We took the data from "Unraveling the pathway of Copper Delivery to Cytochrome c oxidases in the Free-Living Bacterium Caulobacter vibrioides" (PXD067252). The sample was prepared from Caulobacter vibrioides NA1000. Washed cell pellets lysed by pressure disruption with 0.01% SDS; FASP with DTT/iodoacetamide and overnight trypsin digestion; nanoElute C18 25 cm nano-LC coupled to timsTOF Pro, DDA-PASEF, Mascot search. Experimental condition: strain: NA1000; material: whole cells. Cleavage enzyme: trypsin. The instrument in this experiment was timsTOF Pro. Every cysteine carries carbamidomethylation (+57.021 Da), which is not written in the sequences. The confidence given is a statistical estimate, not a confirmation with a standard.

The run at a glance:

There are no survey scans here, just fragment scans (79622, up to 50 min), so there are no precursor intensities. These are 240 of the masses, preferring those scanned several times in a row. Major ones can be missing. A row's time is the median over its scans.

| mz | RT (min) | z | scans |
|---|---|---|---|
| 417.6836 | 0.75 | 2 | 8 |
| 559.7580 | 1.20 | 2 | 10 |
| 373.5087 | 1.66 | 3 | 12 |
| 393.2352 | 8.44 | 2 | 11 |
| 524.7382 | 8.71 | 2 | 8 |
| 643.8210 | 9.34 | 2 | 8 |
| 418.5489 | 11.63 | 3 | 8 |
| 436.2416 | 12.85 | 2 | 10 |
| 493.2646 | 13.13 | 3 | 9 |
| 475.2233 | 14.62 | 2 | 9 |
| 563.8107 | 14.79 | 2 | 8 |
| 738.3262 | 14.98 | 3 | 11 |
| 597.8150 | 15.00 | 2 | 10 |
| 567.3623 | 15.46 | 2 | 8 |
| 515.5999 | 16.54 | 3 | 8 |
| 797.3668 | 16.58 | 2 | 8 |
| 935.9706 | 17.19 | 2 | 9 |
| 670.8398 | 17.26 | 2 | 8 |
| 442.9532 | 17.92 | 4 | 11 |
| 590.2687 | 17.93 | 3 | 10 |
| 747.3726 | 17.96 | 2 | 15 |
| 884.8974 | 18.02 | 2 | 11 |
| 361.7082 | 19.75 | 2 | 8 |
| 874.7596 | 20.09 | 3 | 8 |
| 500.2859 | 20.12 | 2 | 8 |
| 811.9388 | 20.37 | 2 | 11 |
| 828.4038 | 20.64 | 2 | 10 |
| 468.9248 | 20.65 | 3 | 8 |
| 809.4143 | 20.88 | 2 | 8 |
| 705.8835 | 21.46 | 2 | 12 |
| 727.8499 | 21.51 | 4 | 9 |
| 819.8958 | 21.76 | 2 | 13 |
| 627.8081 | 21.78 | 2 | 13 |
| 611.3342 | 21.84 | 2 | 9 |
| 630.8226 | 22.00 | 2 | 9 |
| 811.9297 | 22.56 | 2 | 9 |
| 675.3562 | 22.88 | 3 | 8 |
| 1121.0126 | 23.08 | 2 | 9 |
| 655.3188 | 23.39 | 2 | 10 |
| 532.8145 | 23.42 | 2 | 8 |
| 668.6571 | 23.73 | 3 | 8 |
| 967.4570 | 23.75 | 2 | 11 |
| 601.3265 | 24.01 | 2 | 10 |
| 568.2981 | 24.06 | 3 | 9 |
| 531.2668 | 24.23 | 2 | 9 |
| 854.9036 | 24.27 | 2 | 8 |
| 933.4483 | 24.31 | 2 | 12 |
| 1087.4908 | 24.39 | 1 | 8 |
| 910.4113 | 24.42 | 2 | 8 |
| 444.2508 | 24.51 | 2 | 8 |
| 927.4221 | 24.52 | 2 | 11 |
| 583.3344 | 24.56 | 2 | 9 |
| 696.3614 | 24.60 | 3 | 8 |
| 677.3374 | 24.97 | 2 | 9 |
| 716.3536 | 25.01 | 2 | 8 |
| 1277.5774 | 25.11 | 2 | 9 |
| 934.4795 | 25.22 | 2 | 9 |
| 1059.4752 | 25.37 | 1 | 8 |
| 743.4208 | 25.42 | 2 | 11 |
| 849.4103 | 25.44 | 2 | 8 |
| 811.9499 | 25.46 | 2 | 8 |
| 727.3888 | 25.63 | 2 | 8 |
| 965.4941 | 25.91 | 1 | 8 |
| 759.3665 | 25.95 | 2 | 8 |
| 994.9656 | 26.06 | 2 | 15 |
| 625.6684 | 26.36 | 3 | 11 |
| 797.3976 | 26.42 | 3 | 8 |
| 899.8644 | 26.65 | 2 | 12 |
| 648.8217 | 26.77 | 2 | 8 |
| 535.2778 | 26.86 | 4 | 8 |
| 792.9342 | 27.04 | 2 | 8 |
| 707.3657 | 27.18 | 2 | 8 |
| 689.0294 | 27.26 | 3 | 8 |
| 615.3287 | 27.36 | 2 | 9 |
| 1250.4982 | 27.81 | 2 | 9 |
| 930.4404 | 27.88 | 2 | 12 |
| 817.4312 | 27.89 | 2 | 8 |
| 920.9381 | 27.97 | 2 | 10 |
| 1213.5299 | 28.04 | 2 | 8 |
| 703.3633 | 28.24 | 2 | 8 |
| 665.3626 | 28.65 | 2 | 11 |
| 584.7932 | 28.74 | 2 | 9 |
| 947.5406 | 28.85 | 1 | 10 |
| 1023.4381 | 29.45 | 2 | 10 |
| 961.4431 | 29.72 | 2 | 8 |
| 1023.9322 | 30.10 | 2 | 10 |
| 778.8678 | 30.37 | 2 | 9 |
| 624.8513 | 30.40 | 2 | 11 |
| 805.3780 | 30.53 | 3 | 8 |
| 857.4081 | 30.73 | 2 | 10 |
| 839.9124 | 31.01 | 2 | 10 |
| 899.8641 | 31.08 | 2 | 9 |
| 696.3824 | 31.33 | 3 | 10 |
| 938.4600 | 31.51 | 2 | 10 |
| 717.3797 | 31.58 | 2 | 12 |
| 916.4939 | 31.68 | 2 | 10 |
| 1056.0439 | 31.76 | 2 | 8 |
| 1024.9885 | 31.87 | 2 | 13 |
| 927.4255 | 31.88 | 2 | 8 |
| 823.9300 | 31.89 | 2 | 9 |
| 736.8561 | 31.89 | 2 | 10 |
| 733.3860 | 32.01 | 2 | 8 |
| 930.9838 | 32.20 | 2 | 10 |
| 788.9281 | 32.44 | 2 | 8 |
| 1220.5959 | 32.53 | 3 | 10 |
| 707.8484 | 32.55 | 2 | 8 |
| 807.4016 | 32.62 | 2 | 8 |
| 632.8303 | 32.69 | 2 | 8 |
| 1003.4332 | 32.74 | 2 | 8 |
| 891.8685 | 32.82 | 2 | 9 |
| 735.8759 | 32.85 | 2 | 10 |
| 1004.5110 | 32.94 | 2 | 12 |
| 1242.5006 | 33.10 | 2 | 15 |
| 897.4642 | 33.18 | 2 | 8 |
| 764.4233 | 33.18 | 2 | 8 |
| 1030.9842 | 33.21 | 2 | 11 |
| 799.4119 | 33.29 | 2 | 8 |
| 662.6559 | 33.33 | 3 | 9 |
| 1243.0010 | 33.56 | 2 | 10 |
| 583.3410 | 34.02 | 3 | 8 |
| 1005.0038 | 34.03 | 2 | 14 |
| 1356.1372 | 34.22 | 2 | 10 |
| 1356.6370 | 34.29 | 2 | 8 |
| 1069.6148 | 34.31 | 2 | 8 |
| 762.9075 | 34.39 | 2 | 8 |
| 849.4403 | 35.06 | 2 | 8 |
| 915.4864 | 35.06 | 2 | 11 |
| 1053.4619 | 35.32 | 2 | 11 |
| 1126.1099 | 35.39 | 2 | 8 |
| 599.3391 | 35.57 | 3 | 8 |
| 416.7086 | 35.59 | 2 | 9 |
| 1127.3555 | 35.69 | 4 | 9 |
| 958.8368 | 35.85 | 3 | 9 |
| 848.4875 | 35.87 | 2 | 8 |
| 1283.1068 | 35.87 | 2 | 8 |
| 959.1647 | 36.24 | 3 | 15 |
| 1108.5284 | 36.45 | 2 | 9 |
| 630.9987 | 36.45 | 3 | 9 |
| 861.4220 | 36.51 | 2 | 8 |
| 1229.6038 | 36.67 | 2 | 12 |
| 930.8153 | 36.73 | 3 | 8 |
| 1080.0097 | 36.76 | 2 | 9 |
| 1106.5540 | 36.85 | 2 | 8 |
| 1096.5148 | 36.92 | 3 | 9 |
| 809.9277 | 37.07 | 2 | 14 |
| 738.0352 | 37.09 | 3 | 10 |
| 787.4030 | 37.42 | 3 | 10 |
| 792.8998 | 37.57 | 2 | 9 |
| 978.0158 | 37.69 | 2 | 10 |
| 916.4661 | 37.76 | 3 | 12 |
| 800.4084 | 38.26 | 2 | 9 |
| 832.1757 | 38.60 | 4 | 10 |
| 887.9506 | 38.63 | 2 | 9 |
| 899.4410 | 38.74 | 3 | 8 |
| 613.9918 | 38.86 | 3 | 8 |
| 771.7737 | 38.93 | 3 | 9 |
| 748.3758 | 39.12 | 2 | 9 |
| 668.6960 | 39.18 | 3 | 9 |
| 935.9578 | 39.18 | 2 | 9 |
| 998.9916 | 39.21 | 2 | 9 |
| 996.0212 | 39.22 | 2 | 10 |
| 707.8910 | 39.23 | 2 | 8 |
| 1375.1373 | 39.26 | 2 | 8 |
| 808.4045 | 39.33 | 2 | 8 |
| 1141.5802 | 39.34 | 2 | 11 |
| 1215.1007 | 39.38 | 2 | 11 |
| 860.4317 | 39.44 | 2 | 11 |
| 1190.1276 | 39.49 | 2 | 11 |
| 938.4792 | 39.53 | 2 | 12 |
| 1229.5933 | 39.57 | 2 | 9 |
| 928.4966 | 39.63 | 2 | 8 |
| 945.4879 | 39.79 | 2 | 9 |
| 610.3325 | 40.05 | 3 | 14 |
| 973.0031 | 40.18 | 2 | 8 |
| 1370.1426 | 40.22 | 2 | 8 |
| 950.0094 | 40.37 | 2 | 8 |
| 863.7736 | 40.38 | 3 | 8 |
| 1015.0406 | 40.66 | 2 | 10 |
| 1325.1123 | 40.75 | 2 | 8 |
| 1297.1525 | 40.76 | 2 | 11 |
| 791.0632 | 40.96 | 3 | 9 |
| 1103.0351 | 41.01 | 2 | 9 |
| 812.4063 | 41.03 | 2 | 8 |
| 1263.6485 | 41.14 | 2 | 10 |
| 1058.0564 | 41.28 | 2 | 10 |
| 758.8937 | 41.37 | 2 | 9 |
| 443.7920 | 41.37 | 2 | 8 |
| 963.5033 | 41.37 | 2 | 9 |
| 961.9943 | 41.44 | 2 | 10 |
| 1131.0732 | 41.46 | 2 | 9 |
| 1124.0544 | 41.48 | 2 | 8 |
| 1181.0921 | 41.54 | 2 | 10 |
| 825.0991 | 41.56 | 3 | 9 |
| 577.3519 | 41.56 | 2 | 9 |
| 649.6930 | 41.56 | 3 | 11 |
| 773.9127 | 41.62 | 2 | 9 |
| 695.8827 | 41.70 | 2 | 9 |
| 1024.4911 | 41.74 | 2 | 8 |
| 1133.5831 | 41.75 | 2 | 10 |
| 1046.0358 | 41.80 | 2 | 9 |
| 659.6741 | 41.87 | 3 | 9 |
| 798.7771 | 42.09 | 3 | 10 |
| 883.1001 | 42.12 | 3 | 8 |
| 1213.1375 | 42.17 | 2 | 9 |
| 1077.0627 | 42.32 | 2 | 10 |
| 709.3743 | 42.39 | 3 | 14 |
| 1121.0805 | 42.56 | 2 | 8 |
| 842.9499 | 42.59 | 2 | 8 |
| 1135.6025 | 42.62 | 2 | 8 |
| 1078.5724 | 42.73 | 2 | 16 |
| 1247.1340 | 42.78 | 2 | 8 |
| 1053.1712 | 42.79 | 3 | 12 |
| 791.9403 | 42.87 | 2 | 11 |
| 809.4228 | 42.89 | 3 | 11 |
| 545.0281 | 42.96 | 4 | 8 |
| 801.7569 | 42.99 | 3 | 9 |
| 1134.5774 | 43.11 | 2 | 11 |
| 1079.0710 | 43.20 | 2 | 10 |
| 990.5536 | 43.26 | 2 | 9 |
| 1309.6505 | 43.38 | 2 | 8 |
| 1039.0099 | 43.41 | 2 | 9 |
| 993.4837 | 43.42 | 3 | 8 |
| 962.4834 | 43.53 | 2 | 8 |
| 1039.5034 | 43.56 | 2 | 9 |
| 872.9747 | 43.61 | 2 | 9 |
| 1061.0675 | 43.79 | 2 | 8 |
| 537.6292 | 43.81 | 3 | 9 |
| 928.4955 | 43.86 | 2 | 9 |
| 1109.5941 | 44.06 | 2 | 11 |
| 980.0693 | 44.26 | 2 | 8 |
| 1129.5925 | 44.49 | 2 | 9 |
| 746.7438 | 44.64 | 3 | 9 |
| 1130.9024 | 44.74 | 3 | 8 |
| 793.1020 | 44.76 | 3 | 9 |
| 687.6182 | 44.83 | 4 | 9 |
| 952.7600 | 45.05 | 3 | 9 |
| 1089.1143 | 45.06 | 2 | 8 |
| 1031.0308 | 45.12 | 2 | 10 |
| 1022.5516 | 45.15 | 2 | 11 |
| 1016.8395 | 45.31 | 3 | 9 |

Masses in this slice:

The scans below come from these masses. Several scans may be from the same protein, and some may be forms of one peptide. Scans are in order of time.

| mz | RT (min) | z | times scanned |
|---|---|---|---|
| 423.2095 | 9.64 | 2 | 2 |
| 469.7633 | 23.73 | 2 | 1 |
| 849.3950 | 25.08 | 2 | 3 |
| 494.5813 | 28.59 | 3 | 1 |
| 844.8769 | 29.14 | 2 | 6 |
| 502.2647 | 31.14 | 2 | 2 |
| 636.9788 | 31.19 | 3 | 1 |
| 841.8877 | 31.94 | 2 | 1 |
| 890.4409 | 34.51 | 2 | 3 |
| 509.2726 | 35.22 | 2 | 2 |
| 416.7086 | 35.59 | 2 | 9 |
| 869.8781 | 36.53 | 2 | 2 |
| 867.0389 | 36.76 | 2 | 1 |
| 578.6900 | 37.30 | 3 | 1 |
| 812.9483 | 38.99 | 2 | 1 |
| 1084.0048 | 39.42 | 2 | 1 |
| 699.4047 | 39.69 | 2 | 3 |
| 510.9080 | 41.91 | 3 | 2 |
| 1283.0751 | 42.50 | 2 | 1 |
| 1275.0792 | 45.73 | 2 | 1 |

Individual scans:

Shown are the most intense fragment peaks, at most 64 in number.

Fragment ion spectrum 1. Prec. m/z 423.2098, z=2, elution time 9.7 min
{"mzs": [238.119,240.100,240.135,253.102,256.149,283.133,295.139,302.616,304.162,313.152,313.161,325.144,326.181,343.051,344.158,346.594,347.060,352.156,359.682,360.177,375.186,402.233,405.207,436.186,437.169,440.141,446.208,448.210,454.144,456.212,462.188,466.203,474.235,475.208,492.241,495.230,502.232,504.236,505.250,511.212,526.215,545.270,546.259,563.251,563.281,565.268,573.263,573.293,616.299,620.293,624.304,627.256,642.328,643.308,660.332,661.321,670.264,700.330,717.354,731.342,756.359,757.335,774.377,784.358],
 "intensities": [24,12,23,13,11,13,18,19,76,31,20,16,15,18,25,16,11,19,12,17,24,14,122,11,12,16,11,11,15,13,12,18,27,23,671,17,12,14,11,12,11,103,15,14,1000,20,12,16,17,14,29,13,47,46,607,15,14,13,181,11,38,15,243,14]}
Possible identities: {"AGGPASTER": "99%"}
Protein: Isoprenyl transferase (uppS, Q9A707)
Ion assignments:
304.162	y2
405.207	y3
492.241	y4
563.281	y5
660.332	y6
717.354	y7
774.377	y8
474.235	y4-H2O
545.270	y5-H2O
546.259	y5-NH3
642.328	y6-H2O
643.308	y6-NH3
700.330	y7-NH3
756.359	y8-H2O
313.152	internal GPAS

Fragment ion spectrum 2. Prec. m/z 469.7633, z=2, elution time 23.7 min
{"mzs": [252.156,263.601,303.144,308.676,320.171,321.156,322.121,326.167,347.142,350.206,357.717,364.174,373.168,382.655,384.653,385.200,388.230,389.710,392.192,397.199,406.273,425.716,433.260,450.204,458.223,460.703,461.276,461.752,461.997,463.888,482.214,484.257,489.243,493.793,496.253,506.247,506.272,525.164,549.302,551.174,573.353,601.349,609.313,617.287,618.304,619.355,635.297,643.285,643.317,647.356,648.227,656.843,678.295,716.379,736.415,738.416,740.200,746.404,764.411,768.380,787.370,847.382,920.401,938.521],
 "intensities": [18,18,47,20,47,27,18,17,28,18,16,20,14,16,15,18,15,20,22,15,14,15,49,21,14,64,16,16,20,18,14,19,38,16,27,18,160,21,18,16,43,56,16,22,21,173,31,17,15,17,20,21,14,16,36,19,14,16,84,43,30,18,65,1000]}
Possible identities: {"YRLPAYR": "99%"}
Protein: Methyltransferase (CCNA_02985, A0A0H3CAG4)
Ion assignments:
506.272	y4
619.355	y5
388.230	y6++
320.171	b2
433.260	b3
601.349	b5
764.411	b6
321.156	y2-NH3
392.192	y3-NH3
489.243	y4-NH3
303.144	b2-NH3
746.404	b6-H2O
573.353	a5
736.415	a6
938.521	p

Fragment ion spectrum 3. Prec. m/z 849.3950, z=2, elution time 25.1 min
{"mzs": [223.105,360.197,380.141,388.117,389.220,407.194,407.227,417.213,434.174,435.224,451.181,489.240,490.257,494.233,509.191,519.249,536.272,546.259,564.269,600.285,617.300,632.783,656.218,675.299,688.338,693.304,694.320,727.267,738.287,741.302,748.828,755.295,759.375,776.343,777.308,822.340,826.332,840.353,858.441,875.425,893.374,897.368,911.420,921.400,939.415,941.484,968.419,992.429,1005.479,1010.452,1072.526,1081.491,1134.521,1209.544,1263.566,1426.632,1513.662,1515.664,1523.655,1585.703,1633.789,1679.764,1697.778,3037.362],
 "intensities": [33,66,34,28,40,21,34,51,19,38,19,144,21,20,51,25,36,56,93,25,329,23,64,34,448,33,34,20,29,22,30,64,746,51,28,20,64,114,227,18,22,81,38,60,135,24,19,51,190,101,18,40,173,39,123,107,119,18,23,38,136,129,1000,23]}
Possible identities: {"LASYEEM(ox)VAAQENAR": "99%"}
Protein: Energy-dependent translational throttle protein EttA (ettA, A0A0H3CA59)
Ion assignments:
360.197	y3
489.240	y4
617.300	y5
688.338	y6
759.375	y7
858.441	y8
1005.479	y9
1134.521	y10
1263.566	y11
1426.632	y12
1513.662	y13
435.224	b4
564.269	b5
693.304	b6
840.353	b7
939.415	b8
1010.452	b9
1081.491	b10
1209.544	b11
1523.655	b14
941.484	y9-CH4SO
494.233	y9-H2O++
748.828	y13-NH3++
417.213	b4-H2O
546.259	b5-H2O
675.299	b6-H2O
776.343	b7-CH4SO
822.340	b7-H2O
921.400	b8-H2O
992.429	b9-H2O
407.227	a4
536.272	a5
911.420	a8
1697.778	p
451.181	internal ASYE
509.191	internal SYEE

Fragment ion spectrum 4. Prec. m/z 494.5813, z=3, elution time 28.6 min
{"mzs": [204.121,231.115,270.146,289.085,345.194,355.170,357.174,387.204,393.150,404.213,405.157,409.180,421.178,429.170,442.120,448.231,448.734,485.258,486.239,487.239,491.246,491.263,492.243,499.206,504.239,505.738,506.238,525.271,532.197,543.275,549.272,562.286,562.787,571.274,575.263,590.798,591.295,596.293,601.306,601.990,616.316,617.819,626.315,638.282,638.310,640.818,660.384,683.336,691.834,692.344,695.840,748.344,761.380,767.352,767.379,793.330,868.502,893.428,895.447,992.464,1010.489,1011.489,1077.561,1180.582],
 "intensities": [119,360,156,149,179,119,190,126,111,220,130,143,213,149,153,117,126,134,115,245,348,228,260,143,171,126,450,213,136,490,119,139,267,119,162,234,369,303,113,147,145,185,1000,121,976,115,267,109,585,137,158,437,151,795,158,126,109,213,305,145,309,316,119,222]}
Possible identities: {"VMAGLDKEFSGEAK": "99%"}
Protein: Energy-dependent translational throttle protein EttA (ettA, A0A0H3CA59)
Ion assignments:
404.213	y4
491.246	y5
638.310	y6
767.352	y7
895.447	y8
448.231	y8++
1010.489	y9
505.738	y9++
562.286	y10++
1180.582	y11
590.798	y11++
626.315	y12++
691.834	y13++
231.115	b2
992.464	y9-H2O
487.239	b9-H2O++
357.174	internal AGLD
492.243	internal KEFS
448.734	y8++ M+1
1011.489	y9 M+1

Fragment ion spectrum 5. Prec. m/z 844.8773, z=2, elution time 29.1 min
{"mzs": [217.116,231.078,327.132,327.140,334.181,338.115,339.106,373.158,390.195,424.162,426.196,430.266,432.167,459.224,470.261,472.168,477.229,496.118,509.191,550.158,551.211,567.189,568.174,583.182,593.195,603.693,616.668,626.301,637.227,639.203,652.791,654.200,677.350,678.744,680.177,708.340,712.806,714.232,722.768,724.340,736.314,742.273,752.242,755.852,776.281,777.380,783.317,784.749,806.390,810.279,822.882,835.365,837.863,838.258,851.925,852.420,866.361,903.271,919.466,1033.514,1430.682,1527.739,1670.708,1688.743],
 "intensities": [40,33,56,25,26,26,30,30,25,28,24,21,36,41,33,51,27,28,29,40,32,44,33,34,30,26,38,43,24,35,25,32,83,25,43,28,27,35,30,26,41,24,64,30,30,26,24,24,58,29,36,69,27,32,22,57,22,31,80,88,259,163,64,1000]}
Possible identities: {"CPPNDANIESLSGGEK as its M+1 isotope": "55%", "CPPN(deam)DANIESLSGGEK": "15%"}
Protein: Energy-dependent translational throttle protein EttA (ettA, A0A0H3CA59), if the peptide is right
Ion assignments, assuming the first:
390.195	y4
477.229	y5
677.350	y7
806.390	y8
919.466	y9
1033.514	y10
1430.682	y14
1527.739	y15
459.224	y5-H2O
755.852	y15-NH3++
567.189	b5-NH3
835.365	p-H2O++
327.132	internal PND

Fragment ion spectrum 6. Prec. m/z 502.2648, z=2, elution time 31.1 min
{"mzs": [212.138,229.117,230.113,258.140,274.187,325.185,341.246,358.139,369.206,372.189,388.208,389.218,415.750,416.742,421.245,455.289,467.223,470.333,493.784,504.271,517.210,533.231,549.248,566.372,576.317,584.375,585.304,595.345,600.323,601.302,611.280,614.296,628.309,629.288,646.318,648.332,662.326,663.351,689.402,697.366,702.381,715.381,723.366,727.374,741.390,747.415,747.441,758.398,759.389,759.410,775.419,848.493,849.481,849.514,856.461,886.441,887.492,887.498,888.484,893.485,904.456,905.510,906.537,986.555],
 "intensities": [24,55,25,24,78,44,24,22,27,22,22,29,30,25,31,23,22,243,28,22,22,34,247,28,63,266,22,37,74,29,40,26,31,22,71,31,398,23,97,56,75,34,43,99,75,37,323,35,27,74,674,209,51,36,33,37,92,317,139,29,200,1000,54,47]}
Possible identities: {"VEILCDVR": "99%"}
Protein: Protein-L-isoaspartate O-methyltransferase (pcm, B8GX51)
Ion assignments:
274.187	y2
389.218	y3
549.248	y4
662.326	y5
775.419	y6
388.208	y6++
904.456	y7
229.117	b2
455.289	b4
372.189	y3-NH3
758.398	y6-NH3
886.441	y7-H2O
Probably mixed in: VGTYNPLLK [z=2] - y4 470.333, y5 584.375, y6 747.441, y7 848.493, y8 905.510

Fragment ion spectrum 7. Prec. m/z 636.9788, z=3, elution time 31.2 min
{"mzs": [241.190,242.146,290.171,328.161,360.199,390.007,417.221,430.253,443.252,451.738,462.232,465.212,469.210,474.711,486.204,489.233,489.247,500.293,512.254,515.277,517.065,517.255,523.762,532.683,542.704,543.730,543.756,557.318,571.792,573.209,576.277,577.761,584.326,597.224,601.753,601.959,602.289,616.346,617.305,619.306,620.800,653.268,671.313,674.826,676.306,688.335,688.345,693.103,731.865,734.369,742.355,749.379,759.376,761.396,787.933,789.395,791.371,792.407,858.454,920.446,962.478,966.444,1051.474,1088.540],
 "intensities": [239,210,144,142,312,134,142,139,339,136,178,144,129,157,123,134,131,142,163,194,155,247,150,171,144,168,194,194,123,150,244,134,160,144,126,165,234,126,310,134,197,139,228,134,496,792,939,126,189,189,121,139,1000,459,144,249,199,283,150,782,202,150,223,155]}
Relative to scan 3, the neutral mass is about 211.14 Da heavier. The peaks in common include scan 3's y3, y4, y5, y6, y7 and y8. Moved by the same mass: that scan's b7 to 1051.474 (b9 here).
Possible identities: {"ARLASYEEMVAAQENAR": "90%"}
Protein: Energy-dependent translational throttle protein EttA (ettA, A0A0H3CA59)
Ion assignments:
360.199	y3
489.247	y4
617.305	y5
688.335	y6
759.376	y7
858.454	y8
920.446	b8
1051.474	b9
671.313	y6-NH3
742.355	y7-NH3
602.289	b11-H2O++

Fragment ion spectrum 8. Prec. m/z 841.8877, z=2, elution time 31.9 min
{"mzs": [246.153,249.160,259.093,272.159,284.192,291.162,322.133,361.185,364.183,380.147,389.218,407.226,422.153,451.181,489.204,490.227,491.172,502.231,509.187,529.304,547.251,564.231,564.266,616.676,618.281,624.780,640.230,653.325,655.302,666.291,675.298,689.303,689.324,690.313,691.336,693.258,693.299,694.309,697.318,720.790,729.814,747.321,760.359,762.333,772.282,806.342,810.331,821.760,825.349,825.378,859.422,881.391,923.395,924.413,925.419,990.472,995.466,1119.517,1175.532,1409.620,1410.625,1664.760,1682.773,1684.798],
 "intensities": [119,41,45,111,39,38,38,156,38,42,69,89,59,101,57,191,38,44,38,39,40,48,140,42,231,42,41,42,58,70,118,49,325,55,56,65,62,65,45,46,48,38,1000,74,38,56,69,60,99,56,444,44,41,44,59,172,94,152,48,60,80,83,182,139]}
Against scan 3, the neutral mass is about 15.01 Da lighter. Recurring here: that scan's b5 and b6. Shifted by that mass: that scan's y9 to 990.472, y10 to 1119.517.
Possible identities: {"LASYEEMVAAQEN(deam)AR": "98%"}
Protein: Energy-dependent translational throttle protein EttA (ettA, A0A0H3CA59)
Ion assignments:
246.153	y2
361.185	y3
490.227	y4
618.281	y5
689.324	y6
760.359	y7
859.422	y8
990.472	y9
1119.517	y10
624.780	y11++
272.159	b3
564.266	b5
693.299	b6
697.318	y12-H2O++
675.298	b6-H2O
806.342	b7-H2O
1175.532	b11-H2O
1682.773	p
259.093	internal EE
380.147	internal SYE
422.153	internal YEE
451.181	internal ASYE
489.204	internal EEMV
509.187	internal SYEE

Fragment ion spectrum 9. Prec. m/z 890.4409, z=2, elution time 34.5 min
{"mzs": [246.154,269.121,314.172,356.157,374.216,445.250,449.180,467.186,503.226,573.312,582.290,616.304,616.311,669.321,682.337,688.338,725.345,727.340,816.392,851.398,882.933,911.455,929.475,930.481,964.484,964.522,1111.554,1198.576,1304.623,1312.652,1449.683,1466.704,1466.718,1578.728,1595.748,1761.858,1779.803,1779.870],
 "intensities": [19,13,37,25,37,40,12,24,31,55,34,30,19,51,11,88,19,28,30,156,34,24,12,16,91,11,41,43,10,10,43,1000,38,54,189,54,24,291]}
Possible identities: not identified

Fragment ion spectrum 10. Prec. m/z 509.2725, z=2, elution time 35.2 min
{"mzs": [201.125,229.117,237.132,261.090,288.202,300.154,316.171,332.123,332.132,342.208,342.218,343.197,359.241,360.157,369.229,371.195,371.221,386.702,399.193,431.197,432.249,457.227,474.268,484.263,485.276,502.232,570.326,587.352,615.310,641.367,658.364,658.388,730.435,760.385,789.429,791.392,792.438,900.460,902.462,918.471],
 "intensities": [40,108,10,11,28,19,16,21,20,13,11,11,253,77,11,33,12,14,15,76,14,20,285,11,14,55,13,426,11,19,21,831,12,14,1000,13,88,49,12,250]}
Possible identities: {"VEMAIDALR": "99%"}
Protein: Energy-dependent translational throttle protein EttA (ettA, A0A0H3CA59)
Ion assignments:
288.202	y2
359.241	y3
474.268	y4
587.352	y5
658.388	y6
789.429	y7
918.471	y8
229.117	b2
360.157	b3
431.197	b4
570.326	y5-NH3
641.367	y6-NH3
386.702	y7-NH3++
900.460	y8-H2O
201.125	a2
261.090	internal EM
300.154	internal AID
316.171	internal MAI
371.195	internal AIDA

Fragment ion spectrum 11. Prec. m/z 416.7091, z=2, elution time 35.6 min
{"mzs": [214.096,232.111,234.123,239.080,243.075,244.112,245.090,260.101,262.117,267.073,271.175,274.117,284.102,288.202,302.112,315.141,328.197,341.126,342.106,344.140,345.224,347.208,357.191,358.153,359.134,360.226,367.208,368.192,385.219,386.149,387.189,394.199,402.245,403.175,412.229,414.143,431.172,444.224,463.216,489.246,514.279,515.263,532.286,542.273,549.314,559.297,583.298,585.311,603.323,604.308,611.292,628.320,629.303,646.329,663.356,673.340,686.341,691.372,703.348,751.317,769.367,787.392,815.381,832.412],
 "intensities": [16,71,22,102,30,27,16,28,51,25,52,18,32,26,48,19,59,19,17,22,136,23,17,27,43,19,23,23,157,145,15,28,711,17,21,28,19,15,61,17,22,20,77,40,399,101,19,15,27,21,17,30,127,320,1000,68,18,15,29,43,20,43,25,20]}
Possible identities: unassigned

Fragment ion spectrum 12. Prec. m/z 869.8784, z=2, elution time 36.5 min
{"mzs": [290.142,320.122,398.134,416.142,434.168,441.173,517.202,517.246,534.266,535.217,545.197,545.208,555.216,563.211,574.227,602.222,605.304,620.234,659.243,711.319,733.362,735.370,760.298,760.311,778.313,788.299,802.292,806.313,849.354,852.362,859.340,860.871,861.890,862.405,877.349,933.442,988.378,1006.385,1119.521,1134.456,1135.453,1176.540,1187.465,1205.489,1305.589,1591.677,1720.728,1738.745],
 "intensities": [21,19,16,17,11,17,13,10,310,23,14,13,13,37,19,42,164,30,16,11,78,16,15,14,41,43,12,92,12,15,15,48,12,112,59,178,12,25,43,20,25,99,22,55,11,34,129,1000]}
Possible identities: {"FGDGGEGWAEQAPFDR": "99%"}
Protein: Protein-L-isoaspartate O-methyltransferase (pcm, B8GX51)
Ion assignments:
290.142	y2
534.266	y4
605.304	y5
733.362	y6
862.405	y7
933.442	y8
1119.521	y9
1176.540	y10
1305.589	y11
1591.677	y15
320.122	b3
434.168	b5
563.211	b6
620.234	b7
806.313	b8
877.349	b9
1006.385	b10
1134.456	b11
1205.489	b12
517.246	y4-NH3
545.197	b6-H2O
602.222	b7-H2O
788.299	b8-H2O
859.340	b9-H2O
988.378	b10-H2O
1187.465	b12-H2O
535.217	a6
778.313	a8
849.354	a9
860.871	p-H2O++
1738.745	p
1135.453	b11 M+1

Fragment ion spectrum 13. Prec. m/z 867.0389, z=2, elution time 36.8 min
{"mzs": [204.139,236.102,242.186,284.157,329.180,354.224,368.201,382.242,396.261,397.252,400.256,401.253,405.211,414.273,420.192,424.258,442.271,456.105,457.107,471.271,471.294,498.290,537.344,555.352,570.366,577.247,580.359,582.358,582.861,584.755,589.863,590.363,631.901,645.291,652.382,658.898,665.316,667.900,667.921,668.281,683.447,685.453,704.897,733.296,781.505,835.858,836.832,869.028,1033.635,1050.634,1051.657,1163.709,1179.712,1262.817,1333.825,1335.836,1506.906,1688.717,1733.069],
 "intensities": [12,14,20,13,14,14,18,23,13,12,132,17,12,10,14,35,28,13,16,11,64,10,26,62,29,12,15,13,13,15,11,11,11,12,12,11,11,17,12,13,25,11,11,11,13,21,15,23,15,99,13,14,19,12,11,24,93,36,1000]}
Possible identities: {"LLSQLKPNGVLVAPVGK": "99%"}
Protein: Protein-L-isoaspartate O-methyltransferase (pcm, B8GX51)
Ion assignments:
400.256	y4
471.294	y5
570.366	y6
589.863	y12++
1506.906	y15
442.271	b4
555.352	b5
683.447	b6
1050.634	b10
1163.709	b11
582.358	b11++
631.901	b12++
1333.825	b13
424.258	b4-H2O
537.344	b5-H2O
658.898	b13-NH3++
414.273	a4
1733.069	p
582.861	b11++ M+1
590.363	y12++ M+1

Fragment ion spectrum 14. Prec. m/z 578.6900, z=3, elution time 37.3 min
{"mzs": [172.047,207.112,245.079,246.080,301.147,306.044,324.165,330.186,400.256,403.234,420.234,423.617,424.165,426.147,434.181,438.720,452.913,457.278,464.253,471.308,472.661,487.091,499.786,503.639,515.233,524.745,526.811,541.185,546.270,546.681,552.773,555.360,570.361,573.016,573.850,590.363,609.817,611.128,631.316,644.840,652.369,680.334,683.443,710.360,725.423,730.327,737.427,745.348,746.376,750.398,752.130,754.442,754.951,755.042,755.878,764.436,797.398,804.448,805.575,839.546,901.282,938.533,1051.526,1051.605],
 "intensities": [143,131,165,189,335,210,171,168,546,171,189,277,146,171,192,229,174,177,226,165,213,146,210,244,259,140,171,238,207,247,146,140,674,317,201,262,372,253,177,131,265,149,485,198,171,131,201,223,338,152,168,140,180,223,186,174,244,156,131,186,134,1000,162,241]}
Relative to scan 13, this peptide measures about 0.98 Da heavier. Recurring here: that scan's b5, b6, y4 and y6. Moved by the same mass, divided by the ion's charge: scan 13's b10 to 1051.605, y12++ to 590.363.
Possible identities: {"LLSQLKPN(deam)GVLVAPVGK": "70%"}
Protein: Protein-L-isoaspartate O-methyltransferase (pcm, B8GX51), if the peptide is right
Ion assignments:
400.256	y4
570.361	y6
839.546	y9
590.363	y12++
754.442	y15++
555.360	b5
683.443	b6
1051.605	b10
573.850	b11-H2O++
573.016	p-NH3+++
457.278	internal SQLK
754.951	y15++ M+1

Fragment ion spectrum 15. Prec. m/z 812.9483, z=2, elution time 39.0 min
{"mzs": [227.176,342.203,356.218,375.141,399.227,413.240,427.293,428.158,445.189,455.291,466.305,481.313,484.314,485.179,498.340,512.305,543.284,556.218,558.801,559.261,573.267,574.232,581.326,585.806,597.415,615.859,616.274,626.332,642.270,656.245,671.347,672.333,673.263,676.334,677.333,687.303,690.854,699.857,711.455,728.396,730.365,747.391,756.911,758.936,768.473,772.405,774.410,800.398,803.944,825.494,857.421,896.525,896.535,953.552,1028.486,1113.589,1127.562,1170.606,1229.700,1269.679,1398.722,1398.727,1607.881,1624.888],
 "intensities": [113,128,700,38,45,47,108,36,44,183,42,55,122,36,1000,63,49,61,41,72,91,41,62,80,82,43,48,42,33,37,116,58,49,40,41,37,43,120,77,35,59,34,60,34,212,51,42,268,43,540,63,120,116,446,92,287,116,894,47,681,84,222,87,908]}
Possible identities: {"ILEVGCGAGGNVPLLR": "99%"}
Protein: Methyltransferase (CCNA_02985, A0A0H3CAG4)
Ion assignments:
498.340	y4
597.415	y5
711.455	y6
768.473	y7
825.494	y8
896.535	y9
953.552	y10
1113.589	y11
1170.606	y12
585.806	y12++
1269.679	y13
1398.722	y14
699.857	y14++
227.176	b2
356.218	b3
455.291	b4
512.305	b5
672.333	b6
800.398	b8
857.421	b9
1028.486	b11
1127.562	b12
481.313	y4-NH3
690.854	y14-H2O++
747.391	y15-H2O++
427.293	a4
484.314	a5
772.405	a8
803.944	p-H2O++
1624.888	p
342.203	internal LEV
399.227	internal LEVG

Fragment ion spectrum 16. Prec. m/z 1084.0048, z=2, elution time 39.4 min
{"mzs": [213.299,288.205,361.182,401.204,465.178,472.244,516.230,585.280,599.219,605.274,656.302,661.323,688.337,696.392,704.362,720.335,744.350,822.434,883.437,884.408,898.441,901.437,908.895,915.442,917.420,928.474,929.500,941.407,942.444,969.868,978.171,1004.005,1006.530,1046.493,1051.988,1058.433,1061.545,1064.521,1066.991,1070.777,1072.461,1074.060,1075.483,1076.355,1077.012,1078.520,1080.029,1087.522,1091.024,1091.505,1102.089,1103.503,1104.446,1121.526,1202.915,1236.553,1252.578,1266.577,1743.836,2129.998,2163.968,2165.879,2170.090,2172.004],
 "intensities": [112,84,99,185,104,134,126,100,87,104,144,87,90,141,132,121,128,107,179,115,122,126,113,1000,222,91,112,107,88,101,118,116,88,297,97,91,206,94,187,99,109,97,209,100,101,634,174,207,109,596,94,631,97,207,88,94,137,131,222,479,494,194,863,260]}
Possible identities: {"ATVEMAANLYGMPGPESCLR": "90%"}
Protein: Putative transcription activator protein HfaB (hfaB, P27343)
Ion assignments:
288.205	y2
915.442	y8
1046.493	y9
1103.503	y10
1266.577	y11
401.204	b4
901.437	b9
1064.521	b10
1121.526	b11
1252.578	b12
744.350	y6-NH3
585.280	b6-H2O
656.302	b7-H2O
883.437	b9-H2O
884.408	b9-NH3
1075.483	p-NH3++

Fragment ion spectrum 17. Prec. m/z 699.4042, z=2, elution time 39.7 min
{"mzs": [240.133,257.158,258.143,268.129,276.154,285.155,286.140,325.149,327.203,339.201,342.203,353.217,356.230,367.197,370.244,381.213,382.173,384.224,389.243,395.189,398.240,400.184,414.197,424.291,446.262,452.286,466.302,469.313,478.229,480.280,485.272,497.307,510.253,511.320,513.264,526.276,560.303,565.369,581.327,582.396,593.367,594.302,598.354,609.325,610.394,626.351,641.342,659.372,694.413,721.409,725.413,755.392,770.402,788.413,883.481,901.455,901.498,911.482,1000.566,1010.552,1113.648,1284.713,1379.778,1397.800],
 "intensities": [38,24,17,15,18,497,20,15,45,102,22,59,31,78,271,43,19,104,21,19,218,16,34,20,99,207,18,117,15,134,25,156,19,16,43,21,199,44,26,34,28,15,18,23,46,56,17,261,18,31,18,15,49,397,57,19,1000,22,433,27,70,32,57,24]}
Possible identities: {"LGNLVLEVNGLEK": "99%"}
Protein: Energy-dependent translational throttle protein EttA (ettA, A0A0H3CA59)
Ion assignments:
276.154	y2
389.243	y3
446.262	y4
560.303	y5
659.372	y6
788.413	y7
901.498	y8
1000.566	y9
1113.648	y10
1284.713	y12
285.155	b3
398.240	b4
497.307	b5
610.394	b6
258.143	y2-H2O
770.402	y7-H2O
883.481	y8-H2O
268.129	b3-NH3
381.213	b4-NH3
480.280	b5-NH3
593.367	b6-NH3
257.158	a3
370.244	a4
469.313	a5
582.396	a6
1397.800	p
327.203	internal NLV
342.203	internal VLE
384.224	internal GNLV
400.184	internal EVNG
414.197	internal NGLE

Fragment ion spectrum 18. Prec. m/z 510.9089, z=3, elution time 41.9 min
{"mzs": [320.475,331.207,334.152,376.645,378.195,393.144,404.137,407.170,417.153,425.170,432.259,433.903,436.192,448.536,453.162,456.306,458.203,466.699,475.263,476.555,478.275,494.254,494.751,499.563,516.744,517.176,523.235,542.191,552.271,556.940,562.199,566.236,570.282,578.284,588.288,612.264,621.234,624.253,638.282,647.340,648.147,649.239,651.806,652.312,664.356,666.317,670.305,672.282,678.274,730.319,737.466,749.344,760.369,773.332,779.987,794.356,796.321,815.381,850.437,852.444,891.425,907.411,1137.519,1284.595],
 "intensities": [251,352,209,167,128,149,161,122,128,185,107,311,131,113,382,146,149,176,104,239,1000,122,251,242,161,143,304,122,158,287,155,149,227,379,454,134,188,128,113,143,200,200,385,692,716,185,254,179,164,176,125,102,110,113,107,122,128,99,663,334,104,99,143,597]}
Possible identities: {"DLEADHWWFVGR": "99%"}
Protein: Methyltransferase (CCNA_02985, A0A0H3CAG4)
Ion assignments:
331.207	y3
478.275	y4
664.356	y5
850.437	y6
494.254	y7++
651.806	y10++
647.340	y5-NH3
578.284	y9-H2O++
1284.595	y10-H2O

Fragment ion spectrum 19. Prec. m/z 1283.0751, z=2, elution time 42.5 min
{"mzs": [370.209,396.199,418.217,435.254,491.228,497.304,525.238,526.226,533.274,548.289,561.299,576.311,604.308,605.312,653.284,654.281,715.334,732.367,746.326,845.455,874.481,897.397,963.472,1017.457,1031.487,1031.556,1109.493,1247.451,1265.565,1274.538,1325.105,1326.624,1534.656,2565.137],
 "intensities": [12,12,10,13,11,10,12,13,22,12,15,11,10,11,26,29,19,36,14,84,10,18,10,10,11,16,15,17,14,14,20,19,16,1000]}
Possible identities: {"YNALAAQLGEEYTDELMEEM(ox)TK": "85%", "YNALAAQLGEEYTDELM(ox)EEMTK": "5%"}
Protein: Energy-dependent translational throttle protein EttA (ettA, A0A0H3CA59)
Ion assignments, assuming the first:
653.284	y5
897.397	y7
1534.656	y12
533.274	b5
604.308	b6
732.367	b7
845.455	b8
715.334	b7-NH3
1274.538	p-NH3++
2565.137	p

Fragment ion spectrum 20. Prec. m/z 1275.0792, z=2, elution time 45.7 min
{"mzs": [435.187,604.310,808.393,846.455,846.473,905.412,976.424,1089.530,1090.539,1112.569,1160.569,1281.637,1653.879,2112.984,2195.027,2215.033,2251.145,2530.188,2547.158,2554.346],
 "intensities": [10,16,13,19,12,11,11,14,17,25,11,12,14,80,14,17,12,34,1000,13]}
Possible identities: {"YNALAAQLGEEYTDELMEEMTK": "60%"}
Protein: Energy-dependent translational throttle protein EttA (ettA, A0A0H3CA59), if the peptide is right
Ion assignments:
604.310	b6
1160.569	b11

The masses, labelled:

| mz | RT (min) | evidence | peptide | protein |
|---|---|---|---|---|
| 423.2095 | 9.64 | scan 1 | AGGPASTER | uppS |
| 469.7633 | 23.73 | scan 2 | YRLPAYR | Methyltransferase (A0A0H3CAG4) |
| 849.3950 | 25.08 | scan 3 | LASYEEM(ox)VAAQENAR | ettA |
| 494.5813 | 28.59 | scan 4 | VMAGLDKEFSGEAK | ettA |
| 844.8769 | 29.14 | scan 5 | CPPNDANIESLSGGEK as its M+1 isotope (uncertain) | ettA, if the peptide is right |
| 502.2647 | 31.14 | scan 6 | VEILCDVR | pcm |
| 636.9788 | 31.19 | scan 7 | ARLASYEEMVAAQENAR | ettA |
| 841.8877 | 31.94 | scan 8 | LASYEEMVAAQEN(deam)AR | ettA |
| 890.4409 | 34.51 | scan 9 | not assigned | - |
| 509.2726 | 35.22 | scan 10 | VEMAIDALR | ettA |
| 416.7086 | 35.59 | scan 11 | not assigned | - |
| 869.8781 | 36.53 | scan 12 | FGDGGEGWAEQAPFDR | pcm |
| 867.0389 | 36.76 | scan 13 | LLSQLKPNGVLVAPVGK | pcm |
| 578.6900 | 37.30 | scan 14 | LLSQLKPN(deam)GVLVAPVGK (uncertain) | pcm, if the peptide is right |
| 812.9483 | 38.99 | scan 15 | ILEVGCGAGGNVPLLR | Methyltransferase (A0A0H3CAG4) |
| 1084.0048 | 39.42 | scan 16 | ATVEMAANLYGMPGPESCLR | hfaB |
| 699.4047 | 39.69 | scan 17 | LGNLVLEVNGLEK | ettA |
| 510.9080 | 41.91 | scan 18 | DLEADHWWFVGR | Methyltransferase (A0A0H3CAG4) |
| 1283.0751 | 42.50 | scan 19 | YNALAAQLGEEYTDELMEEM(ox)TK (site uncertain) | ettA |
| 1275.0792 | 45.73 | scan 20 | YNALAAQLGEEYTDELMEEMTK (uncertain) | ettA, if the peptide is right |

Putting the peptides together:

- Scans 2, 15 and 18: 3 peptides of Methyltransferase (CCNA_02985, A0A0H3CAG4). These scans cover residues 11-22, 41-56 and 154-160 of its 241 residues.
- Scans 3, 4, 7, 8, 10, 17 and 19: 6 peptides of Energy-dependent translational throttle protein EttA (ettA, A0A0H3CA59). These scans cover residues 52-65, 104-125, 142-150, 287-303 and 319-331 of its 555 residues. Scans 5 and 20 may belong here too.
- Scans 6, 12 and 13: 3 peptides of Protein-L-isoaspartate O-methyltransferase (pcm, B8GX51). These scans cover residues 139-154, 168-184 and 203-210 of its 222 residues. Scan 14 may belong here too.